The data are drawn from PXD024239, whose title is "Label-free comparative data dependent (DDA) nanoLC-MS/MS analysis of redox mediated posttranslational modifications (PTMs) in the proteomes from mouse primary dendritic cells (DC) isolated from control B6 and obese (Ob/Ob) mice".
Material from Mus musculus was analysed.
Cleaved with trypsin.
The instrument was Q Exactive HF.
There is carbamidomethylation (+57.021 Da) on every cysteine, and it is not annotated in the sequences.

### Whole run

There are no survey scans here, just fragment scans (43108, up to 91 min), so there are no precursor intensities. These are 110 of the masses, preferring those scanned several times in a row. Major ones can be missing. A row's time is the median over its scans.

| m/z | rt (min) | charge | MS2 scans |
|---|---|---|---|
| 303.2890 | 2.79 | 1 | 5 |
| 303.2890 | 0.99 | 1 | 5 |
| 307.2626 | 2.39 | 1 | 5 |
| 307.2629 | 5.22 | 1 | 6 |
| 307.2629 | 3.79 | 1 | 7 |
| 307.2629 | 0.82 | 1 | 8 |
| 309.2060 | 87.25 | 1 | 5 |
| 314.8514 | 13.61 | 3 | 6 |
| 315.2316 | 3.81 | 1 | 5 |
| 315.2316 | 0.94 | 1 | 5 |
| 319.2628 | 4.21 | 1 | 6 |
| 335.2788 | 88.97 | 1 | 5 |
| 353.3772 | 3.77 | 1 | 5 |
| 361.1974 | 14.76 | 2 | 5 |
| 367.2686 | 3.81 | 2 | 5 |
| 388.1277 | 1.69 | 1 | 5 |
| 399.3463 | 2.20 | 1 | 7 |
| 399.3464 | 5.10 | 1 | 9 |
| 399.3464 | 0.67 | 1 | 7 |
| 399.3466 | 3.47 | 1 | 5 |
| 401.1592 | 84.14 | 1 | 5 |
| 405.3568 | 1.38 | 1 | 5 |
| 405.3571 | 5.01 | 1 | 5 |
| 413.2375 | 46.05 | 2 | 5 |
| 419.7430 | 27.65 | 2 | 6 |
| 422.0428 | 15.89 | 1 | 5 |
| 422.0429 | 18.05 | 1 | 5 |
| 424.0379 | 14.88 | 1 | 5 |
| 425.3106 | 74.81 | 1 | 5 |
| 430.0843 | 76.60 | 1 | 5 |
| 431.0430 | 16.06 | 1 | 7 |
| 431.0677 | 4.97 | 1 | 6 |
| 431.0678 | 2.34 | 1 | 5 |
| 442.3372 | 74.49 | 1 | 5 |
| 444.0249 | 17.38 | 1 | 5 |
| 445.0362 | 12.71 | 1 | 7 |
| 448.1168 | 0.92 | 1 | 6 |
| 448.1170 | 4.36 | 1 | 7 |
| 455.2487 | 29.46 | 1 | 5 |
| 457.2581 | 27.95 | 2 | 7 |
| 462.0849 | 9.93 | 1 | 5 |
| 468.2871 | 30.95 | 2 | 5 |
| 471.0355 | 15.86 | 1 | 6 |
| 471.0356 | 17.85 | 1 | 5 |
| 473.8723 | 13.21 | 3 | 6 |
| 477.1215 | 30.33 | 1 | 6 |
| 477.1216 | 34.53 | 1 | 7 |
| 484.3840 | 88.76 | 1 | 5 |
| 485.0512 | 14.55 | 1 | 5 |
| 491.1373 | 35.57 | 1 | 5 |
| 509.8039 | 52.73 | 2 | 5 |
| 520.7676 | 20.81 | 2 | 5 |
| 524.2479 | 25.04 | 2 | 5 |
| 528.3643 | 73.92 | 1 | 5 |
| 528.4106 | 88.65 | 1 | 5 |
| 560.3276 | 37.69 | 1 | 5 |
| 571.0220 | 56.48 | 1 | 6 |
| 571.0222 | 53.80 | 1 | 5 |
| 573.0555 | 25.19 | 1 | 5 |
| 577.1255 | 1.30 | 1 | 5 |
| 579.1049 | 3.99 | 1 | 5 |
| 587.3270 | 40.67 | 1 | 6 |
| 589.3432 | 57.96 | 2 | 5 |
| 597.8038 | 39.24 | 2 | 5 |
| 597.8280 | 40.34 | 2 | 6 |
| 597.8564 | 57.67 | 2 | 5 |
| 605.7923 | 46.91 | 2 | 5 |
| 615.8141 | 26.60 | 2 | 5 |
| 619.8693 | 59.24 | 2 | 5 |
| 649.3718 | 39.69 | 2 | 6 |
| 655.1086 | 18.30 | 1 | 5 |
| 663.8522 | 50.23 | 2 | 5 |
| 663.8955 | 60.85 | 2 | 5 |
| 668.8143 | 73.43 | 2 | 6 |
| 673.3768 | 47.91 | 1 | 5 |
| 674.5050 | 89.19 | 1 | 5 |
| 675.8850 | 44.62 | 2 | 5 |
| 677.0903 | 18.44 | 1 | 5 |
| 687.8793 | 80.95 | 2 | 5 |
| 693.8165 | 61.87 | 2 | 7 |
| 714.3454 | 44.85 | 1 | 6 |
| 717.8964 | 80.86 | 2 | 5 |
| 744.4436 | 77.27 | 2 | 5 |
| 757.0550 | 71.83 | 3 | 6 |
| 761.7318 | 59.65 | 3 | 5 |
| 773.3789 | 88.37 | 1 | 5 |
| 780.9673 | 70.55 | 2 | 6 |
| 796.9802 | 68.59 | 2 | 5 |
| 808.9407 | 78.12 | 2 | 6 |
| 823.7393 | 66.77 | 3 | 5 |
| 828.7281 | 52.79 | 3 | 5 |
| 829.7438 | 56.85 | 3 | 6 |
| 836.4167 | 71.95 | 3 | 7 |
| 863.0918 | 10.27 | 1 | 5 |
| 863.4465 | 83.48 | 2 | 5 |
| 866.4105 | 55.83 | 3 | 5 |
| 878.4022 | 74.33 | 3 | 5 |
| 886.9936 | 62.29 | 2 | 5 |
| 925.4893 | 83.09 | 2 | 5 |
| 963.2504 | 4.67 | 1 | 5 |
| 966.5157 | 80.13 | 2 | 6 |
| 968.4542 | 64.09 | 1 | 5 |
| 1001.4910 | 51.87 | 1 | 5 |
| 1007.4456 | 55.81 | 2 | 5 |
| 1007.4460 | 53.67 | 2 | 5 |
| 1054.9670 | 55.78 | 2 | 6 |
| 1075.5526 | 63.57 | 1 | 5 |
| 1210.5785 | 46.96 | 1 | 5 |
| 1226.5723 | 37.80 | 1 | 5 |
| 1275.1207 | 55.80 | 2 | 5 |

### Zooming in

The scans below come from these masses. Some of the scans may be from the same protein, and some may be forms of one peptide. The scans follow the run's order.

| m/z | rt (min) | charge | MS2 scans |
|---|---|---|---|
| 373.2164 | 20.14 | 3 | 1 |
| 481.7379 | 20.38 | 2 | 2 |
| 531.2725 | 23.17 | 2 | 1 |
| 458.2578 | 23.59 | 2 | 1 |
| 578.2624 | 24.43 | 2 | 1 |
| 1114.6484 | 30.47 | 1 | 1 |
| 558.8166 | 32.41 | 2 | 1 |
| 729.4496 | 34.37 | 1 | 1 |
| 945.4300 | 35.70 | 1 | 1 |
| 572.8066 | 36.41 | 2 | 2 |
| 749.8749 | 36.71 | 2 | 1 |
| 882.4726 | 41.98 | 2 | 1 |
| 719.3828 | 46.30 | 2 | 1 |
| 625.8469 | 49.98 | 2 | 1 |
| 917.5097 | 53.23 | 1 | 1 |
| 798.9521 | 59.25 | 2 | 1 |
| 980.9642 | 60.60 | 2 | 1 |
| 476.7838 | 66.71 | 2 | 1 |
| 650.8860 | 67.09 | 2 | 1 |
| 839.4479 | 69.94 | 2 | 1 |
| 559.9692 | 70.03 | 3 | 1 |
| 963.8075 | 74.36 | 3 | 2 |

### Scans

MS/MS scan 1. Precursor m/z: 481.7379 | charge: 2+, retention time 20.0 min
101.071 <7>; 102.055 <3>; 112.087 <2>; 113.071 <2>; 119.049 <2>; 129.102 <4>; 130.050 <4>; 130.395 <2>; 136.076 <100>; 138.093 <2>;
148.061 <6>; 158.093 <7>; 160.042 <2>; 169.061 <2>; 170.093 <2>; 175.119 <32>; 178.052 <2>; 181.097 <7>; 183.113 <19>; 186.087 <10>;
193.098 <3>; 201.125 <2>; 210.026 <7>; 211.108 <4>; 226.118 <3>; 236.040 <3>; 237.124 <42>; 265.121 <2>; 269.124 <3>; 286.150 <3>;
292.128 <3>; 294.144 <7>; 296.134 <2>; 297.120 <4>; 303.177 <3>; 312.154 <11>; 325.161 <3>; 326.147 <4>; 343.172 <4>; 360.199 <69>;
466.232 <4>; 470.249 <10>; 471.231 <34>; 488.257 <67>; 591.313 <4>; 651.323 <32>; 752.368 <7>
What each peak is:
175.119 → y1
303.177 → y2
360.199 → y3
488.257 → y4
651.323 → y5
752.368 → y6
211.108 → b2
312.154 → b3
158.093 → y1-NH3
286.150 → y2-NH3
343.172 → y3-NH3
470.249 → y4-H2O
471.231 → y4-NH3
193.098 → b2-H2O
294.144 → b3-H2O
183.113 → a2
186.087 → internal-QG
201.125 → internal-VT
292.128 → internal-YQ
101.071 → imm(Q)
112.087 → imm(R-NH3)
136.076 → imm(Y)
Ranked matches:
#1 [Gln->pyro-Glu]-QVTYQGQR 99%

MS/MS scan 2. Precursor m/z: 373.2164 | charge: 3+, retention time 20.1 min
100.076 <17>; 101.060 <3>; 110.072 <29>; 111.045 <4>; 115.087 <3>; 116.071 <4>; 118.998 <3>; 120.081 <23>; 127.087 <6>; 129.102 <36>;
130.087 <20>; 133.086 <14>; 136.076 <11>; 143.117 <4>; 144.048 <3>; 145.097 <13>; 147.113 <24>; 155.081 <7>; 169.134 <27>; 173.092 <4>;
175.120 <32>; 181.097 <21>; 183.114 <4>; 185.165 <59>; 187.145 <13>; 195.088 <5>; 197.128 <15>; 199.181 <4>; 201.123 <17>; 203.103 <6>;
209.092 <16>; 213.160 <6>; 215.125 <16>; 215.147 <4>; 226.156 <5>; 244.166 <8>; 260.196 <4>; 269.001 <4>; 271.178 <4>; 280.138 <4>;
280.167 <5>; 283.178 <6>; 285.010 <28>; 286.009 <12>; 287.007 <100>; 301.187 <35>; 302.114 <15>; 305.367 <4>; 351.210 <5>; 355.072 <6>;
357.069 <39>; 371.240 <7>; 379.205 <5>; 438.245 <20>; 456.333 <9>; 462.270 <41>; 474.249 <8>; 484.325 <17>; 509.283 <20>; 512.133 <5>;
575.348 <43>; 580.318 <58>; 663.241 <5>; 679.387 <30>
What each peak is:
147.113 → y1
244.166 → y2
301.187 → y3
438.245 → y4
509.283 → y5
580.318 → y6
679.387 → y7
213.160 → b2
129.102 → y1-H2O
130.087 → y1-NH3
226.156 → y2-H2O
283.178 → y3-H2O
185.165 → a2
280.138 → internal-AAH
110.072 → imm(H)
Ranked matches:
#1 LVEPVAAHGPK 99%

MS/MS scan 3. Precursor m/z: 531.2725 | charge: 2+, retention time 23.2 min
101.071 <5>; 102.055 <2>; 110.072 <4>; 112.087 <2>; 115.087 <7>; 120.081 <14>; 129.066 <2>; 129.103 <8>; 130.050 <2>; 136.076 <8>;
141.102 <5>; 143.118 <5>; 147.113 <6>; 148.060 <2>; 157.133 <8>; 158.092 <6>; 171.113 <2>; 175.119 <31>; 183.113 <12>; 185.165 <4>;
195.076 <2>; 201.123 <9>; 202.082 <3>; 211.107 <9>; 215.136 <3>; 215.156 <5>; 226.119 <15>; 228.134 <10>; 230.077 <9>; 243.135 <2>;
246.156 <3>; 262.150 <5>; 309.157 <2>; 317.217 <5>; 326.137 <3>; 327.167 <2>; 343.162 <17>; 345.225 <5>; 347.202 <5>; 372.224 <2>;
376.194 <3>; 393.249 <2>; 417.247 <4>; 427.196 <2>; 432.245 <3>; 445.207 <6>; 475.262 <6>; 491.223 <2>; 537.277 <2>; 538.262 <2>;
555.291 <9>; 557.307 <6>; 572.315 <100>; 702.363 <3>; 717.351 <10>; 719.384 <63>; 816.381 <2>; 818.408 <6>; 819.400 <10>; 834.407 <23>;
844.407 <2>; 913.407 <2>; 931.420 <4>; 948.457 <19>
What each peak is:
175.119 → y1
246.156 → y2
347.202 → y3
475.262 → y4
572.315 → y5
719.384 → y6
834.407 → y7
948.457 → y8
228.134 → b2
343.162 → b3
816.381 → b7
158.092 → y1-NH3
555.291 → y5-NH3
702.363 → y6-NH3
931.420 → y8-NH3
211.107 → b2-NH3
326.137 → b3-NH3
202.082 → internal-ND-CO
226.119 → internal-PQ
230.077 → internal-ND
309.157 → internal-PQT-H2O
327.167 → internal-PQT
101.071 → imm(Q)
112.087 → imm(R-NH3)
120.081 → imm(F)
Ranked matches:
#1 INDFPQTAR 99%

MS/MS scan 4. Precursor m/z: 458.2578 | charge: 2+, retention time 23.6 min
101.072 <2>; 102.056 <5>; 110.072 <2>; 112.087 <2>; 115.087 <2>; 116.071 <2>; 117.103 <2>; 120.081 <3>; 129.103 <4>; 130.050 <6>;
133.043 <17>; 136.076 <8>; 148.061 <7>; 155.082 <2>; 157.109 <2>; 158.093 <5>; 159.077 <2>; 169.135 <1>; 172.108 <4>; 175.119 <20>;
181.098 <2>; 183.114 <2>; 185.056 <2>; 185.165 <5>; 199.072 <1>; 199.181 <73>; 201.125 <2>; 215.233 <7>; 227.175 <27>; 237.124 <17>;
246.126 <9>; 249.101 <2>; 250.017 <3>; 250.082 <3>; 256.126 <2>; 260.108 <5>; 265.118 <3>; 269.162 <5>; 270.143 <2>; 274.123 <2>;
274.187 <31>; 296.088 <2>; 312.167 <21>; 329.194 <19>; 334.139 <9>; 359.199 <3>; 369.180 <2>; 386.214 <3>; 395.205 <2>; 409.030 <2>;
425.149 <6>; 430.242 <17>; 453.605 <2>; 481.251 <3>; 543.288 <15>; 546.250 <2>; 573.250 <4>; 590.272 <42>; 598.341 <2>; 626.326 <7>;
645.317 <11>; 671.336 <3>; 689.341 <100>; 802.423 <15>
What each peak is:
175.119 → y1
329.194 → y3
430.242 → y4
590.272 → y5
689.341 → y6
802.423 → y7
227.175 → b2
157.109 → y1-H2O
158.093 → y1-NH3
312.167 → y3-NH3
573.250 → y5-NH3
671.336 → y6-H2O
199.181 → a2
155.082 → internal-PG
260.108 → internal-VC
112.087 → imm(R-NH3)
133.043 → imm(C(cam))
Ranked matches:
#1 IIVCTPGR 98%

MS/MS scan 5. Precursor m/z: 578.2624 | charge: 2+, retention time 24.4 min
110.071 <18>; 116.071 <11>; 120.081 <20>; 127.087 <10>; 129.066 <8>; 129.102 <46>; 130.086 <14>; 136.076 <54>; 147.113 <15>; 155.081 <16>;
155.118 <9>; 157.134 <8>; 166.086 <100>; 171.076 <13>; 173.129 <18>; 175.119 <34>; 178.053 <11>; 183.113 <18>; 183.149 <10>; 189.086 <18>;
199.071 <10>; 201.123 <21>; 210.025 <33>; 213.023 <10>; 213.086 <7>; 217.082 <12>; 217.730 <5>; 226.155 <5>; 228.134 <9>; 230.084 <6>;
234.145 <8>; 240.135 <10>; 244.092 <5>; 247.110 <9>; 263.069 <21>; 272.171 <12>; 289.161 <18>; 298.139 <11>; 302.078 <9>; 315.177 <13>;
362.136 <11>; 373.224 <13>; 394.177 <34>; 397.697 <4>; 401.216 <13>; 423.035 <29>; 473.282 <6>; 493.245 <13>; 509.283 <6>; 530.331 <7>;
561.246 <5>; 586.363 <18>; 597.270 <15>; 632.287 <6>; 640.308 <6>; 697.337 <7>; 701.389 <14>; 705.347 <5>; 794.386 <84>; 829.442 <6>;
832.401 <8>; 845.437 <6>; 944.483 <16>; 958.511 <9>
What each peak is:
147.113 → y1
234.145 → y2
394.177 → y3
493.245 → y4
640.308 → y5
697.337 → y6
794.386 → y7
397.697 → y7++
247.110 → b2
362.136 → b3
129.102 → y1-H2O
130.086 → y1-NH3
183.113 → b2-CH4SO
298.139 → b3-CH4SO
401.216 → internal-PGFV
561.246 → internal-PGFVC
120.081 → imm(F)
Ranked matches:
#1 VM[Oxidation]DPGFVCSK 99%

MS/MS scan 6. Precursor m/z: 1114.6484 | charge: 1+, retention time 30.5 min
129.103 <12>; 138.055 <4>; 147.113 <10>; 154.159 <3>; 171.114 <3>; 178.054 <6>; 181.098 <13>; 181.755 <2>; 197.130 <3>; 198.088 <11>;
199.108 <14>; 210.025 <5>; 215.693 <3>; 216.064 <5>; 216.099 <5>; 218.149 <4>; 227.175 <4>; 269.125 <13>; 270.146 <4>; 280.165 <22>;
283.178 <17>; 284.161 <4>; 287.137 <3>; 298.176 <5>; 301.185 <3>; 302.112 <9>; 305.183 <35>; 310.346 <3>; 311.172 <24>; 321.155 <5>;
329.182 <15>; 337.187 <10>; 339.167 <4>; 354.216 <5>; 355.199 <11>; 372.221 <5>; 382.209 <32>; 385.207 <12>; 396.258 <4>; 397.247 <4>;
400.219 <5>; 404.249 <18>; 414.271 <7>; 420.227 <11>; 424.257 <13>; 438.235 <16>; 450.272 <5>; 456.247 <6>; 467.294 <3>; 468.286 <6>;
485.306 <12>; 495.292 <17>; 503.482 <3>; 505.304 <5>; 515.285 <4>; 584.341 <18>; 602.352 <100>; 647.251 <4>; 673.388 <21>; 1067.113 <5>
What each peak is:
147.113 → y1
218.149 → y2
305.183 → y3
404.249 → y4
505.304 → y5
602.352 → y6
673.388 → y7
216.099 → b3
329.182 → b4
129.103 → y1-H2O
584.341 → y6-H2O
495.292 → b6-H2O
301.185 → a4
270.146 → internal-APT
280.165 → internal-PTV-H2O
298.176 → internal-PTV
385.207 → internal-PTVS
456.247 → internal-PTVSA
Ranked matches:
#1 GGTILAPTVSAK 99%

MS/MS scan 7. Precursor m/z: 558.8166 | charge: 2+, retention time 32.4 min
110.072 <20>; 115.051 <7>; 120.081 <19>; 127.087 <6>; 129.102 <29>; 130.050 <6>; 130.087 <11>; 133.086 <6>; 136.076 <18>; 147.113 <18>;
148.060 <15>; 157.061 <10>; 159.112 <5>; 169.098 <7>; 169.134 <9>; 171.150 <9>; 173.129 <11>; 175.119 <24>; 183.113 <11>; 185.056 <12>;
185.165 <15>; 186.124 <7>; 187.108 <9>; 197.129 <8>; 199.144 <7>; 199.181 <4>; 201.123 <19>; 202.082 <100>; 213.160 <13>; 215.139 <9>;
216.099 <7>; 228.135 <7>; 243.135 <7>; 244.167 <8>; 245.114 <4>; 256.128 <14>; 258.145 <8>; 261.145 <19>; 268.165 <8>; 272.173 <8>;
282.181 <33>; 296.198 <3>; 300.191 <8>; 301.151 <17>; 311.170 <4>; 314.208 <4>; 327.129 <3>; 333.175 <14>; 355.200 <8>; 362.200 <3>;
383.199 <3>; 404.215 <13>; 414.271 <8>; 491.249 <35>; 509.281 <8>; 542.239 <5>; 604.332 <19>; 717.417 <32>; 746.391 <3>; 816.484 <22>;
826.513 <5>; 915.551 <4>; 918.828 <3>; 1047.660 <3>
What each peak is:
147.113 → y1
333.175 → y3
404.215 → y4
491.249 → y5
604.332 → y6
717.417 → y7
816.484 → y8
915.551 → y9
202.082 → b2
301.151 → b3
129.102 → y1-H2O
130.087 → y1-NH3
258.145 → y2-H2O
185.056 → b2-NH3
216.099 → internal-SAG
296.198 → internal-LLS-H2O
314.208 → internal-LLS
Ranked matches:
#1 SNVVLLSAGEK 99%

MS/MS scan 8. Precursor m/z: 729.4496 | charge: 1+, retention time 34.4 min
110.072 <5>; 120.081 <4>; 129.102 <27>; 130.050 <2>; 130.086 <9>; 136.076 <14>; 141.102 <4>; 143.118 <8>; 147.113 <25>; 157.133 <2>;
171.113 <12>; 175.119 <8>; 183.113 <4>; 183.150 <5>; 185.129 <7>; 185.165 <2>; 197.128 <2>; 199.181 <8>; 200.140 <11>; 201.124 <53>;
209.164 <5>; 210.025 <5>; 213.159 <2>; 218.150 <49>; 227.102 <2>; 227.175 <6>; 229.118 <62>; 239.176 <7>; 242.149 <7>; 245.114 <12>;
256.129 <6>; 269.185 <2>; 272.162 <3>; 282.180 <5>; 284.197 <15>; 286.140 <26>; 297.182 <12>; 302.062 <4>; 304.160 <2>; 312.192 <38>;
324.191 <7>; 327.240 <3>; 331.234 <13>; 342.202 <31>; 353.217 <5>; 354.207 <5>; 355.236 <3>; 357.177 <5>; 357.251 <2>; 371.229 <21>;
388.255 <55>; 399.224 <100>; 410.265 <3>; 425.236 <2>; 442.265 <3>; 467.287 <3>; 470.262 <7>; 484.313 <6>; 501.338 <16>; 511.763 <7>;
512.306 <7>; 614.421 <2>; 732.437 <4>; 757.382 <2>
What each peak is:
147.113 → y1
218.150 → y2
331.234 → y3
388.255 → y4
501.338 → y5
614.421 → y6
229.118 → b2
342.202 → b3
399.224 → b4
512.306 → b5
129.102 → y1-H2O
200.140 → y2-H2O
371.229 → y4-NH3
484.313 → y5-NH3
201.124 → a2
143.118 → internal-IG-CO
157.133 → internal-IA-CO
171.113 → internal-IG
185.129 → internal-IA
199.181 → internal-LI-CO
227.175 → internal-LI
242.149 → internal-GIA
284.197 → internal-LIG
355.236 → internal-IGIA
Ranked matches:
#1 DLIGIAK 99%

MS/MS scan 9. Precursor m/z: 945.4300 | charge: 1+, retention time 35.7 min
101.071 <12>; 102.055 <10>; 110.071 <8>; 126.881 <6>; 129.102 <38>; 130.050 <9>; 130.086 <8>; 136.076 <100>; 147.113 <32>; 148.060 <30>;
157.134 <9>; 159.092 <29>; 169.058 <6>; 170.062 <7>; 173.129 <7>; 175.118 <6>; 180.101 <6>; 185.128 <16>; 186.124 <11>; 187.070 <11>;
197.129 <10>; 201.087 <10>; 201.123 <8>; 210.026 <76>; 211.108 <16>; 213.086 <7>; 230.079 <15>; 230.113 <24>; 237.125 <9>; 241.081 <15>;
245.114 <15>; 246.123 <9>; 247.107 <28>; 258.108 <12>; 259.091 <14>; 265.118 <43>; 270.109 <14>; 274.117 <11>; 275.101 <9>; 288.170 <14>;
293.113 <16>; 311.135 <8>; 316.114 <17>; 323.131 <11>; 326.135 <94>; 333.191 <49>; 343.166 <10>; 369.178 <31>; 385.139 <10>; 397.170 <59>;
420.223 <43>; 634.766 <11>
What each peak is:
147.113 → y1
333.191 → y2
420.223 → y3
211.108 → b2
326.135 → b3
397.170 → b4
129.102 → y1-H2O
369.178 → a4
316.114 → internal-DAE
101.071 → imm(Q)
102.055 → imm(E)
159.092 → imm(W)
Ranked matches:
#1 [Gln->pyro-Glu]-QVDAESWK 99%

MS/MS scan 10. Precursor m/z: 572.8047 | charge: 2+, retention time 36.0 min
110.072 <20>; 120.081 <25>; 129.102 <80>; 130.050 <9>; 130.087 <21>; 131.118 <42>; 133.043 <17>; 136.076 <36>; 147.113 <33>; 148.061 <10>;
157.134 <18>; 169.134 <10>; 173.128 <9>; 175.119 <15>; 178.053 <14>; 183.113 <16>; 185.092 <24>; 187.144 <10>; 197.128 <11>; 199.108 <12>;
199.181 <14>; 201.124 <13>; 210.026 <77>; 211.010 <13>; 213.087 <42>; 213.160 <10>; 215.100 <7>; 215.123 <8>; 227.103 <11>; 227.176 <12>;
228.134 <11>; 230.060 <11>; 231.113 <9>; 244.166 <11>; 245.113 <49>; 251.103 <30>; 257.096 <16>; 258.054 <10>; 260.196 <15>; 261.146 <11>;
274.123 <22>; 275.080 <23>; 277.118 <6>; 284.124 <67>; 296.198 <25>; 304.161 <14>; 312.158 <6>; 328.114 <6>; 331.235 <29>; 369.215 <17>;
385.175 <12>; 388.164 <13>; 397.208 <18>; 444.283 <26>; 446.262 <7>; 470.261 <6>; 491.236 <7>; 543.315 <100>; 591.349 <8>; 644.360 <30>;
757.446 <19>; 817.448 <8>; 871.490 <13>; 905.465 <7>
What each peak is:
147.113 → y1
260.196 → y2
331.235 → y3
446.262 → y4
543.315 → y5
644.360 → y6
757.446 → y7
871.490 → y8
274.123 → b2
388.164 → b3
129.102 → y1-H2O
130.087 → y1-NH3
284.124 → internal-PDA
385.175 → internal-TPDA
397.208 → internal-PDAL
133.043 → imm(C(cam))
Ranked matches:
#1 ICNLTPDALK 99%

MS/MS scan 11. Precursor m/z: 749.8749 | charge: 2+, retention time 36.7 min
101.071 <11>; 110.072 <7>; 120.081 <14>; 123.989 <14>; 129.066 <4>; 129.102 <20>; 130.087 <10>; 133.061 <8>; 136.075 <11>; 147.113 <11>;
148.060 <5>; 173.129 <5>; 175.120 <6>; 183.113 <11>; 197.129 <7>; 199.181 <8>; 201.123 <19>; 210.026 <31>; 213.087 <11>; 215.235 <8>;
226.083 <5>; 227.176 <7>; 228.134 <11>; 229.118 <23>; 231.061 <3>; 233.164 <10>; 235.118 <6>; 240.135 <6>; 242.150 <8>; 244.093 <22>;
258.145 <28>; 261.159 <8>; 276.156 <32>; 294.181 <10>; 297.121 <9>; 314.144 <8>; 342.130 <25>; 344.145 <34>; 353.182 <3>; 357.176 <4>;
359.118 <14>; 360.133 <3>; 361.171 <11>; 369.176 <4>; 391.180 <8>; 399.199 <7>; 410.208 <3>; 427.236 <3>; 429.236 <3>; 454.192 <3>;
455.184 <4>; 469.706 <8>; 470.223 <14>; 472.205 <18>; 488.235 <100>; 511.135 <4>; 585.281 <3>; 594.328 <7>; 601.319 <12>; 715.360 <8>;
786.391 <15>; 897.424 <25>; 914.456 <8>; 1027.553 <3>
What each peak is:
147.113 → y1
276.156 → y2
391.180 → y3
488.235 → y4
601.319 → y5
715.360 → y6
786.391 → y7
914.456 → y8
1027.553 → y9
229.118 → b2
344.145 → b3
472.205 → b4
585.281 → b5
129.102 → y1-H2O
130.087 → y1-NH3
258.145 → y2-H2O
470.223 → y4-H2O
897.424 → y8-NH3
454.192 → b4-H2O
455.184 → b4-NH3
201.123 → a2
213.087 → internal-PD
228.134 → internal-NL
231.061 → internal-DD
242.150 → internal-QI
244.093 → internal-DQ
314.144 → internal-QAN
342.130 → internal-PDE
357.176 → internal-DQI
359.118 → internal-DDQ
101.071 → imm(Q)
Ranked matches:
#1 LDDQIQANLPDEK 99%

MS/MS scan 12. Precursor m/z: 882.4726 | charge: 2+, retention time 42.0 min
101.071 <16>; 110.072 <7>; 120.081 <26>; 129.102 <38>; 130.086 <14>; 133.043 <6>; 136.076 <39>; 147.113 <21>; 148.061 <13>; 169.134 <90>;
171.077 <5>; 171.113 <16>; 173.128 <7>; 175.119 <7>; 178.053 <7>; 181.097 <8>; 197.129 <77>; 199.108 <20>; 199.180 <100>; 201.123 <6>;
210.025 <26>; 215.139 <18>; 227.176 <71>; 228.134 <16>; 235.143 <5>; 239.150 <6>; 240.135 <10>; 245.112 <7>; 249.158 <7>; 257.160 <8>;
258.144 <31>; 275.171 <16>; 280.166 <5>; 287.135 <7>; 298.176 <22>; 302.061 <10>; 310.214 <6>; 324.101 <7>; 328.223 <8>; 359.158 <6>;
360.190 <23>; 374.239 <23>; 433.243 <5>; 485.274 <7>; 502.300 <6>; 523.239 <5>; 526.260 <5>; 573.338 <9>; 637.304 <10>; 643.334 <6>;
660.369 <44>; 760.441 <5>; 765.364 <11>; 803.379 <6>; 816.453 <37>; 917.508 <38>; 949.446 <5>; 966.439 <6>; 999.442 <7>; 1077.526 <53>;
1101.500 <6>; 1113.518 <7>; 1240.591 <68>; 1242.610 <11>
What each peak is:
147.113 → y1
275.171 → y2
374.239 → y3
502.300 → y4
573.338 → y5
660.369 → y6
816.453 → y8
917.508 → y9
1077.526 → y10
1240.591 → y11
227.176 → b2
328.223 → b3
129.102 → y1-H2O
130.086 → y1-NH3
257.160 → y2-H2O
258.144 → y2-NH3
485.274 → y4-NH3
643.334 → y6-NH3
310.214 → b3-H2O
199.180 → a2
169.134 → internal-PV-CO
171.113 → internal-TP-CO
181.097 → internal-TP-H2O
197.129 → internal-PV
199.108 → internal-TP
215.139 → internal-IT
228.134 → internal-QV
280.166 → internal-TPV-H2O
287.135 → internal-SAQ
298.176 → internal-TPV
324.101 → internal-YC
360.190 → internal-PVY
101.071 → imm(Q)
133.043 → imm(C(cam))
136.076 → imm(Y)
Ranked matches:
#1 LITPVYCTGVSAQVQK 99%

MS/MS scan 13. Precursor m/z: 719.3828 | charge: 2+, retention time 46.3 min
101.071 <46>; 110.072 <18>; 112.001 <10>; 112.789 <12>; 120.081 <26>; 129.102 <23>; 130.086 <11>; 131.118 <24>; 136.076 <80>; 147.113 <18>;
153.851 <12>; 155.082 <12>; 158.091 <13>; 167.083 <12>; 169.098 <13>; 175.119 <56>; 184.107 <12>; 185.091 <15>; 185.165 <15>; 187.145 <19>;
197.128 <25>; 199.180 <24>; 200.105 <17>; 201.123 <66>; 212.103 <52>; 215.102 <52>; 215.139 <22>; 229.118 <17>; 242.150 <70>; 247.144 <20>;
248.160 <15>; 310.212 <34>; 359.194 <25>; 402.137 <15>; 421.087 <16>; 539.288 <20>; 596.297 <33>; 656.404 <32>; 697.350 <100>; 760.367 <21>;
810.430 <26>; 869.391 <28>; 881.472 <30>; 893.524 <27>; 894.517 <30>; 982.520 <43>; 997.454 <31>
What each peak is:
147.113 → y1
248.160 → y2
539.288 → y4
596.297 → y5
697.350 → y6
810.430 → y7
881.472 → y8
982.520 → y9
215.102 → b2
129.102 → y1-H2O
130.086 → y1-NH3
359.194 → y3-NH3
101.071 → imm(Q)
136.076 → imm(Y)
Ranked matches:
#1 VDLQTALTGYQTK 99%

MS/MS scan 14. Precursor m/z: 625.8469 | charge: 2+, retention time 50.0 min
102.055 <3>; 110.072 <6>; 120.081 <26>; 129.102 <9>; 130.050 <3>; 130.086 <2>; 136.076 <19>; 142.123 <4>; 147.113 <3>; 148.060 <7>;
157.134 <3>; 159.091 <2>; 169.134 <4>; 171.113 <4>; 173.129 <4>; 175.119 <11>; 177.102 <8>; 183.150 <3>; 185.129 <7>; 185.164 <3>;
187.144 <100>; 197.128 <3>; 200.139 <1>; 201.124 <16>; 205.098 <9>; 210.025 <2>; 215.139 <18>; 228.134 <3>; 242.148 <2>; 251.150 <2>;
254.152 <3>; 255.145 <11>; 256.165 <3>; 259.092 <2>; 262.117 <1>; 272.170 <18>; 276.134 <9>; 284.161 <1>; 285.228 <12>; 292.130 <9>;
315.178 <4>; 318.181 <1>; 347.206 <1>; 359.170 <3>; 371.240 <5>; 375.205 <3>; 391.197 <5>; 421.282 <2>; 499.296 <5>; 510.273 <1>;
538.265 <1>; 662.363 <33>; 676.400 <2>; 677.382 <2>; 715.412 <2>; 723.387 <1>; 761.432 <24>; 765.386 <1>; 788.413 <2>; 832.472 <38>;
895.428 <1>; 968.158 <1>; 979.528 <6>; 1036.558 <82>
What each peak is:
175.119 → y1
272.170 → y2
371.240 → y3
499.296 → y4
662.363 → y5
761.432 → y6
832.472 → y7
1036.558 → y9
215.139 → b2
979.528 → b9
255.145 → y2-NH3
510.273 → y9-NH3++
197.128 → b2-H2O
254.152 → b3-H2O
187.144 → a2
171.113 → internal-IG
177.102 → internal-GF-CO
200.139 → internal-QV-CO
205.098 → internal-GF
228.134 → internal-QV
276.134 → internal-GFA
292.130 → internal-YQ
318.181 → internal-IGF
375.205 → internal-GFAV
391.197 → internal-VYQ
120.081 → imm(F)
136.076 → imm(Y)
Ranked matches:
#1 TIGFAVYQVPR 99%

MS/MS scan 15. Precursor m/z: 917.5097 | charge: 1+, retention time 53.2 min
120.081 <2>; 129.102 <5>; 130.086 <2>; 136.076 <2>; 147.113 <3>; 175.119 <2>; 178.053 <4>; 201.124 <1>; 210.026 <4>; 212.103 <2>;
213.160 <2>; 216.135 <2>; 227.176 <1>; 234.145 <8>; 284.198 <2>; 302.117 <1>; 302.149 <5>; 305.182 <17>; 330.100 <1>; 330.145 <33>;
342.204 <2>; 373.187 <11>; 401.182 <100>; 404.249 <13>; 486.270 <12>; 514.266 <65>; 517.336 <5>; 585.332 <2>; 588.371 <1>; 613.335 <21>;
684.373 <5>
What each peak is:
147.113 → y1
234.145 → y2
305.182 → y3
404.249 → y4
517.336 → y5
588.371 → y6
330.145 → b3
401.182 → b4
514.266 → b5
613.335 → b6
684.373 → b7
129.102 → y1-H2O
216.135 → y2-H2O
302.149 → a3
373.187 → a4
486.270 → a5
213.160 → internal-LV
284.198 → internal-ALV
120.081 → imm(F)
Ranked matches:
#1 [Gln->pyro-Glu]-QFAALVASK 99%

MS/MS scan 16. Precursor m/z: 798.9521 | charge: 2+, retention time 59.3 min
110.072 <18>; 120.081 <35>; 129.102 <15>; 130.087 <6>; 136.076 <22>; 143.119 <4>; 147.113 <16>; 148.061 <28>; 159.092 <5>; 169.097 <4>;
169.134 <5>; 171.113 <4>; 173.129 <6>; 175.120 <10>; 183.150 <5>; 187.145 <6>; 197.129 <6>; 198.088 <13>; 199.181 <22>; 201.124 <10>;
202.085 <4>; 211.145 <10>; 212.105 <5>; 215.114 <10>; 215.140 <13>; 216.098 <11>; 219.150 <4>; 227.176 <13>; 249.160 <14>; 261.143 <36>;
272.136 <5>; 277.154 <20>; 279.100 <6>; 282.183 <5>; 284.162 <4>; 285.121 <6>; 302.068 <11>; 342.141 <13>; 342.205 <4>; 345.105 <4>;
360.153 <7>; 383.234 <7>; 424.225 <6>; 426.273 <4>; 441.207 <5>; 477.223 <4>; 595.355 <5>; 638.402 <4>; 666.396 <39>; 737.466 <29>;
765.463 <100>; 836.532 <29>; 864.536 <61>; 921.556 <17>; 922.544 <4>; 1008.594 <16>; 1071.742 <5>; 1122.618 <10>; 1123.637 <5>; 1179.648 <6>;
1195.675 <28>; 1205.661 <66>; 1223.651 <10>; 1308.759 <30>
What each peak is:
148.061 → y1
261.143 → y2
272.136 → b2
595.355 → b5
666.396 → b6
765.463 → b7
383.234 → b7++
864.536 → b8
921.556 → b9
1008.594 → b10
1122.618 → b11
1223.651 → b12
1195.675 → y12-NH3
1308.759 → y13-NH3
1205.661 → b12-H2O
638.402 → a6
737.466 → a7
836.532 → a8
143.119 → internal-AV-CO
171.113 → internal-AV
183.150 → internal-LP-CO
187.145 → internal-TI-CO
197.129 → internal-TI-H2O
198.088 → internal-NT-H2O
199.181 → internal-II-CO
211.145 → internal-LP
215.140 → internal-TI
216.098 → internal-NT
227.176 → internal-II
282.183 → internal-PLA
360.153 → internal-GSNT
Ranked matches:
#1 DRLPLAVVGSNTIIE 99%

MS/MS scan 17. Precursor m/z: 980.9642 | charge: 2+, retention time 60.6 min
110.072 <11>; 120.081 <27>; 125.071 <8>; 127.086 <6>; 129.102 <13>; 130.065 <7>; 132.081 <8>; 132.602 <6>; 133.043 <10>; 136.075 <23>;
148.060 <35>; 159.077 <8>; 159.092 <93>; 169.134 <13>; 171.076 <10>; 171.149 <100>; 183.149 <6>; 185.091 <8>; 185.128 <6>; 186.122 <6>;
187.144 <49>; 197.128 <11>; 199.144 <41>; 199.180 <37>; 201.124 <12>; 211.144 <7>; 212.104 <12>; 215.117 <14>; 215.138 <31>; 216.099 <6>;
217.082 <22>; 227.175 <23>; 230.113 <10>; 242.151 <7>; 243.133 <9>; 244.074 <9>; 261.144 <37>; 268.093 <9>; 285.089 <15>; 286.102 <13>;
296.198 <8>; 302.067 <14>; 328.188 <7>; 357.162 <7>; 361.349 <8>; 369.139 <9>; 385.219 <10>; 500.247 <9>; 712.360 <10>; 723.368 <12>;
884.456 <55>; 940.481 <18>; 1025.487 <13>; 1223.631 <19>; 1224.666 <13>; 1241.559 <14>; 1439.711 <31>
What each peak is:
148.060 → y1
261.144 → y2
199.144 → b2
385.219 → b3
500.247 → b4
884.456 → b7
1223.631 → b10
1439.711 → b12
243.133 → y2-H2O
171.149 → a2
183.149 → internal-PL-CO
187.144 → internal-TL-CO
197.128 → internal-TL-H2O
211.144 → internal-PL
215.138 → internal-TL
217.082 → internal-TD
133.043 → imm(C(cam))
159.092 → imm(W)
Ranked matches:
#1 VVWDLDRPLETDCTLE 90%

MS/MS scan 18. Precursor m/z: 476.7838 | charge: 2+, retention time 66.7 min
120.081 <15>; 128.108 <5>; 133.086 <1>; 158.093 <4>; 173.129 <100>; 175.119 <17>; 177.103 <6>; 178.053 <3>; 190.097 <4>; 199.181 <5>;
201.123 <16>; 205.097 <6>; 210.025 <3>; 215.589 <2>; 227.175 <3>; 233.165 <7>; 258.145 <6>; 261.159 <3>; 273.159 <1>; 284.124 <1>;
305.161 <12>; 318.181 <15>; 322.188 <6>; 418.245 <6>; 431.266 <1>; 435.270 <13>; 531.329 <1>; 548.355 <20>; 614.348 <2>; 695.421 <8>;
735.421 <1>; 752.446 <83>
What each peak is:
175.119 → y1
322.188 → y2
435.270 → y3
548.355 → y4
695.421 → y5
752.446 → y6
201.123 → b2
258.145 → b3
158.093 → y1-NH3
305.161 → y2-NH3
418.245 → y3-NH3
531.329 → y4-NH3
735.421 → y6-NH3
173.129 → a2
177.103 → internal-GF-CO
199.181 → internal-IL-CO
205.097 → internal-GF
227.175 → internal-IL
233.165 → internal-FI-CO
261.159 → internal-FI
318.181 → internal-LGF
431.266 → internal-LGFI
120.081 → imm(F)
Ranked matches:
#1 SLGFILFR 99%

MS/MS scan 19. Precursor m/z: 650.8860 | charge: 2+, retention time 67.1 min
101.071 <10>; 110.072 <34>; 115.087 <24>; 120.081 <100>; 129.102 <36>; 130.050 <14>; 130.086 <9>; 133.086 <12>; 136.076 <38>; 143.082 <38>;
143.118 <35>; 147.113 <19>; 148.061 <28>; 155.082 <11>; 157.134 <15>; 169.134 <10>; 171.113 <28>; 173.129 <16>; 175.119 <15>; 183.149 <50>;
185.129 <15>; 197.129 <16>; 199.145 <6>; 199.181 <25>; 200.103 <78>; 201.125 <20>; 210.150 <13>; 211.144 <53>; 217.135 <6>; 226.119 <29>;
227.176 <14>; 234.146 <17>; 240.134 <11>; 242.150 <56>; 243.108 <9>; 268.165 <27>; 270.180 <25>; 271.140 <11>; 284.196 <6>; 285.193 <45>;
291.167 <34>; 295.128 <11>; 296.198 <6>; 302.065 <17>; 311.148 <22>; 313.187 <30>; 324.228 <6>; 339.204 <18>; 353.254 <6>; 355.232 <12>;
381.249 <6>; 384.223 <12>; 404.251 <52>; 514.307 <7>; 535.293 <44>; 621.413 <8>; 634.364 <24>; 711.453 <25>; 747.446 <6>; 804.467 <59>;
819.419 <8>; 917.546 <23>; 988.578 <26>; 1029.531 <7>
What each peak is:
147.113 → y1
234.146 → y2
291.167 → y3
404.251 → y4
535.293 → y5
634.364 → y6
747.446 → y7
804.467 → y8
917.546 → y9
988.578 → y10
143.082 → b2
200.103 → b3
313.187 → b4
384.223 → b5
129.102 → y1-H2O
130.086 → y1-NH3
115.087 → a2
285.193 → a4
242.150 → internal-AGL
270.180 → internal-GLV
284.196 → internal-LGL
355.232 → internal-GLAL
Ranked matches:
#1 AAGLALGLVMLGSK 99%

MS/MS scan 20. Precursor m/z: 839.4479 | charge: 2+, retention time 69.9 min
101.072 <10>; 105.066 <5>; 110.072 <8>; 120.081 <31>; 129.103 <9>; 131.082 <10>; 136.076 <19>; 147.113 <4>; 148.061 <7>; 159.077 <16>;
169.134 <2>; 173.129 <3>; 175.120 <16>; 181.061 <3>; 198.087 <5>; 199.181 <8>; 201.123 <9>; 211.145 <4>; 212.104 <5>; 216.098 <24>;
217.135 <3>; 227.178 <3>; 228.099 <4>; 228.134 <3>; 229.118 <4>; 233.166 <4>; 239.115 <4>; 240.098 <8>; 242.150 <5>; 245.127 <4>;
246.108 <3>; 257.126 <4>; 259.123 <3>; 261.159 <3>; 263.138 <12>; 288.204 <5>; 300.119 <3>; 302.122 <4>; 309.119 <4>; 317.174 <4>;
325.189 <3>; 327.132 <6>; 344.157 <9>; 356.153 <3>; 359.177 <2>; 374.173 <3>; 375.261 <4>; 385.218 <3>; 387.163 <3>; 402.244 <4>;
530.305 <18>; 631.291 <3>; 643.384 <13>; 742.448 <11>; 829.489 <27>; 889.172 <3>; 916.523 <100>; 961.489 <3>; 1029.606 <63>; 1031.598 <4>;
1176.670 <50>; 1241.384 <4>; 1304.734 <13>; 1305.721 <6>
What each peak is:
175.120 → y1
288.204 → y2
402.244 → y3
530.305 → y4
643.384 → y5
742.448 → y6
829.489 → y7
916.523 → y8
1029.606 → y9
1176.670 → y10
1304.734 → y11
159.077 → b2
246.108 → b3
374.173 → b4
385.218 → y3-NH3
228.099 → b3-H2O
356.153 → b4-H2O
631.291 → b6-H2O
131.082 → a2
173.129 → internal-LS-CO
198.087 → internal-SQ-H2O
201.123 → internal-LS
216.098 → internal-SQ
228.134 → internal-NL
233.166 → internal-FL-CO
242.150 → internal-IQ
257.126 → internal-QQ
261.159 → internal-FL
344.157 → internal-SQQ
101.072 → imm(Q)
120.081 → imm(F)
Ranked matches:
#1 SASQQFLSSVIQNLR 99%

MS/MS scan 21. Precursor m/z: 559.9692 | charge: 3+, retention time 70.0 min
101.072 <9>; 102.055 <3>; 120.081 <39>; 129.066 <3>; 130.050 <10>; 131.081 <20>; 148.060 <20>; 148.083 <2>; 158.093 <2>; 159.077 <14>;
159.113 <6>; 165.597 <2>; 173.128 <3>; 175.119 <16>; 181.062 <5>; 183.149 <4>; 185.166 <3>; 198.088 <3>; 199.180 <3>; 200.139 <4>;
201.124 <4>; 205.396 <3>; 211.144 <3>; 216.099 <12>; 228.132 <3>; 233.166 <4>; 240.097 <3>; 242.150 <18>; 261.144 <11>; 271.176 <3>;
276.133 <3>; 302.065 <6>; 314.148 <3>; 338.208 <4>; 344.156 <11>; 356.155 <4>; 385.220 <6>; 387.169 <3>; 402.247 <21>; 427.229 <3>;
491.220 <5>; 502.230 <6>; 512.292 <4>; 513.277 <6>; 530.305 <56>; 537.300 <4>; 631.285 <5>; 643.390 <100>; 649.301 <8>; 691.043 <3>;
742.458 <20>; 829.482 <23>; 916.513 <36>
Same neutral mass as scan 20, in a different charge state and at about the same time. Shared peaks include scan 20's b2, y1, y3, y4, y5, y6, y7 and y8.
What each peak is:
175.119 → y1
402.247 → y3
530.305 → y4
643.390 → y5
742.458 → y6
829.482 → y7
916.513 → y8
159.077 → b2
502.230 → b5
649.301 → b6
158.093 → y1-NH3
271.176 → y2-NH3
385.220 → y3-NH3
512.292 → y4-H2O
513.277 → y4-NH3
356.155 → b4-H2O
631.285 → b6-H2O
131.081 → a2
173.128 → internal-LS-CO
198.088 → internal-SQ-H2O
201.124 → internal-LS
216.099 → internal-SQ
242.150 → internal-IQ
276.133 → internal-QF
344.156 → internal-SQQ
101.072 → imm(Q)
120.081 → imm(F)
Ranked matches:
#1 SASQQFLSSVIQNLR 99%

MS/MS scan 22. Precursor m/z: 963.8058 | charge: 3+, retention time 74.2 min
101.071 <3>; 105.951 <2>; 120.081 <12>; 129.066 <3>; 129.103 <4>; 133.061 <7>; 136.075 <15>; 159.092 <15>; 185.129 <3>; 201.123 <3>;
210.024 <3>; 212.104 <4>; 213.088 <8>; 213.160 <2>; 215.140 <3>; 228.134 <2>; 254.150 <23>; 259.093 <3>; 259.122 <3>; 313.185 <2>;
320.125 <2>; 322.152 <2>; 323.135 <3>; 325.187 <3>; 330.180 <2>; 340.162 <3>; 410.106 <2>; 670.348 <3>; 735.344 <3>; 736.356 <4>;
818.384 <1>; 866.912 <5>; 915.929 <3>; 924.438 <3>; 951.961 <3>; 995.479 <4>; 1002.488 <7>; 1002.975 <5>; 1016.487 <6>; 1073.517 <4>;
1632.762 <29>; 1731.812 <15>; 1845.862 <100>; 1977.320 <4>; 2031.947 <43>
What each peak is: no assignments
Ranked matches: no peptide assigned

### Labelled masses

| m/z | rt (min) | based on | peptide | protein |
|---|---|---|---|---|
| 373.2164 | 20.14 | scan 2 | LVEPVAAHGPK | Psmd1 |
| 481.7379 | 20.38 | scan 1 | [Gln->pyro-Glu]-QVTYQGQR | Capn1 |
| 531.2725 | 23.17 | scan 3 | INDFPQTAR | Ddx46 |
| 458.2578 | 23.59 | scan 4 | IIVCTPGR | Ddx46 (or a close relative) |
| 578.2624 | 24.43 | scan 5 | VM[Oxidation]DPGFVCSK | Psap |
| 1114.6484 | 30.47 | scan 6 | GGTILAPTVSAK | Ddx46 |
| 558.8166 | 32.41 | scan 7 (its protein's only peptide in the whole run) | SNVVLLSAGEK | Ms4a1 (rests on one peptide) |
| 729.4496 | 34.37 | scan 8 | DLIGIAK | Ddx46 |
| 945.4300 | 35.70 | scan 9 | [Gln->pyro-Glu]-QVDAESWK | Tars1 |
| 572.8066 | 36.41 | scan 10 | ICNLTPDALK | Capn1 |
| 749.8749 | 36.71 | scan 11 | LDDQIQANLPDEK | Capn1 |
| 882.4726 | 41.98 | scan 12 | LITPVYCTGVSAQVQK | Capn1 |
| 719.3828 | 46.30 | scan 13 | VDLQTALTGYQTK | Ddx46 |
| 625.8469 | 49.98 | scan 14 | TIGFAVYQVPR | Capn1 |
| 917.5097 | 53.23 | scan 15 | [Gln->pyro-Glu]-QFAALVASK | Psmd1 |
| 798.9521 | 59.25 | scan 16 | DRLPLAVVGSNTIIE | Septin7 |
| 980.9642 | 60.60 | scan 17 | VVWDLDRPLETDCTLE | Tars1 |
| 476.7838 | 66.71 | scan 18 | SLGFILFR | Psmd1 |
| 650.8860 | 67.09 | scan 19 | AAGLALGLVMLGSK | Psmd1 |
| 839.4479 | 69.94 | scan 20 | SASQQFLSSVIQNLR | Psmd1 |
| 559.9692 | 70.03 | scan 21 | SASQQFLSSVIQNLR | Psmd1 |
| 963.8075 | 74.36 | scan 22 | unknown | - |

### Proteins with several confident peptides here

- Scans 1, 10, 11, 12 and 14: 5 peptides of Calpain-1 catalytic subunit (Capn1, O35350). These scans cover residues 5-20, 281-288, 350-359, 440-450 and 523-535 of its 713 residues.
- Scans 2, 15, 18, 19, 20 and 21: 5 peptides of 26S proteasome non-ATPase regulatory subunit 1 (Psmd1, Q3TXS7). These scans cover residues 58-66, 255-269, 511-524, 621-628 and 924-934 of its 953 residues.
- Scans 3, 4, 6, 8 and 13: 5 peptides of Probable ATP-dependent RNA helicase DDX46 (Ddx46, Q569Z5). These scans cover residues 301-313, 411-417, 498-505, 884-895 and 939-947 of its 1032 residues. 1 of the peptides could also come from a close relative.
- Scans 9 and 17: 2 peptides of Threonine--tRNA ligase 1, cytoplasmic (Tars1, Q9D0R2). These scans cover residues 91-98 and 124-139 of its 722 residues.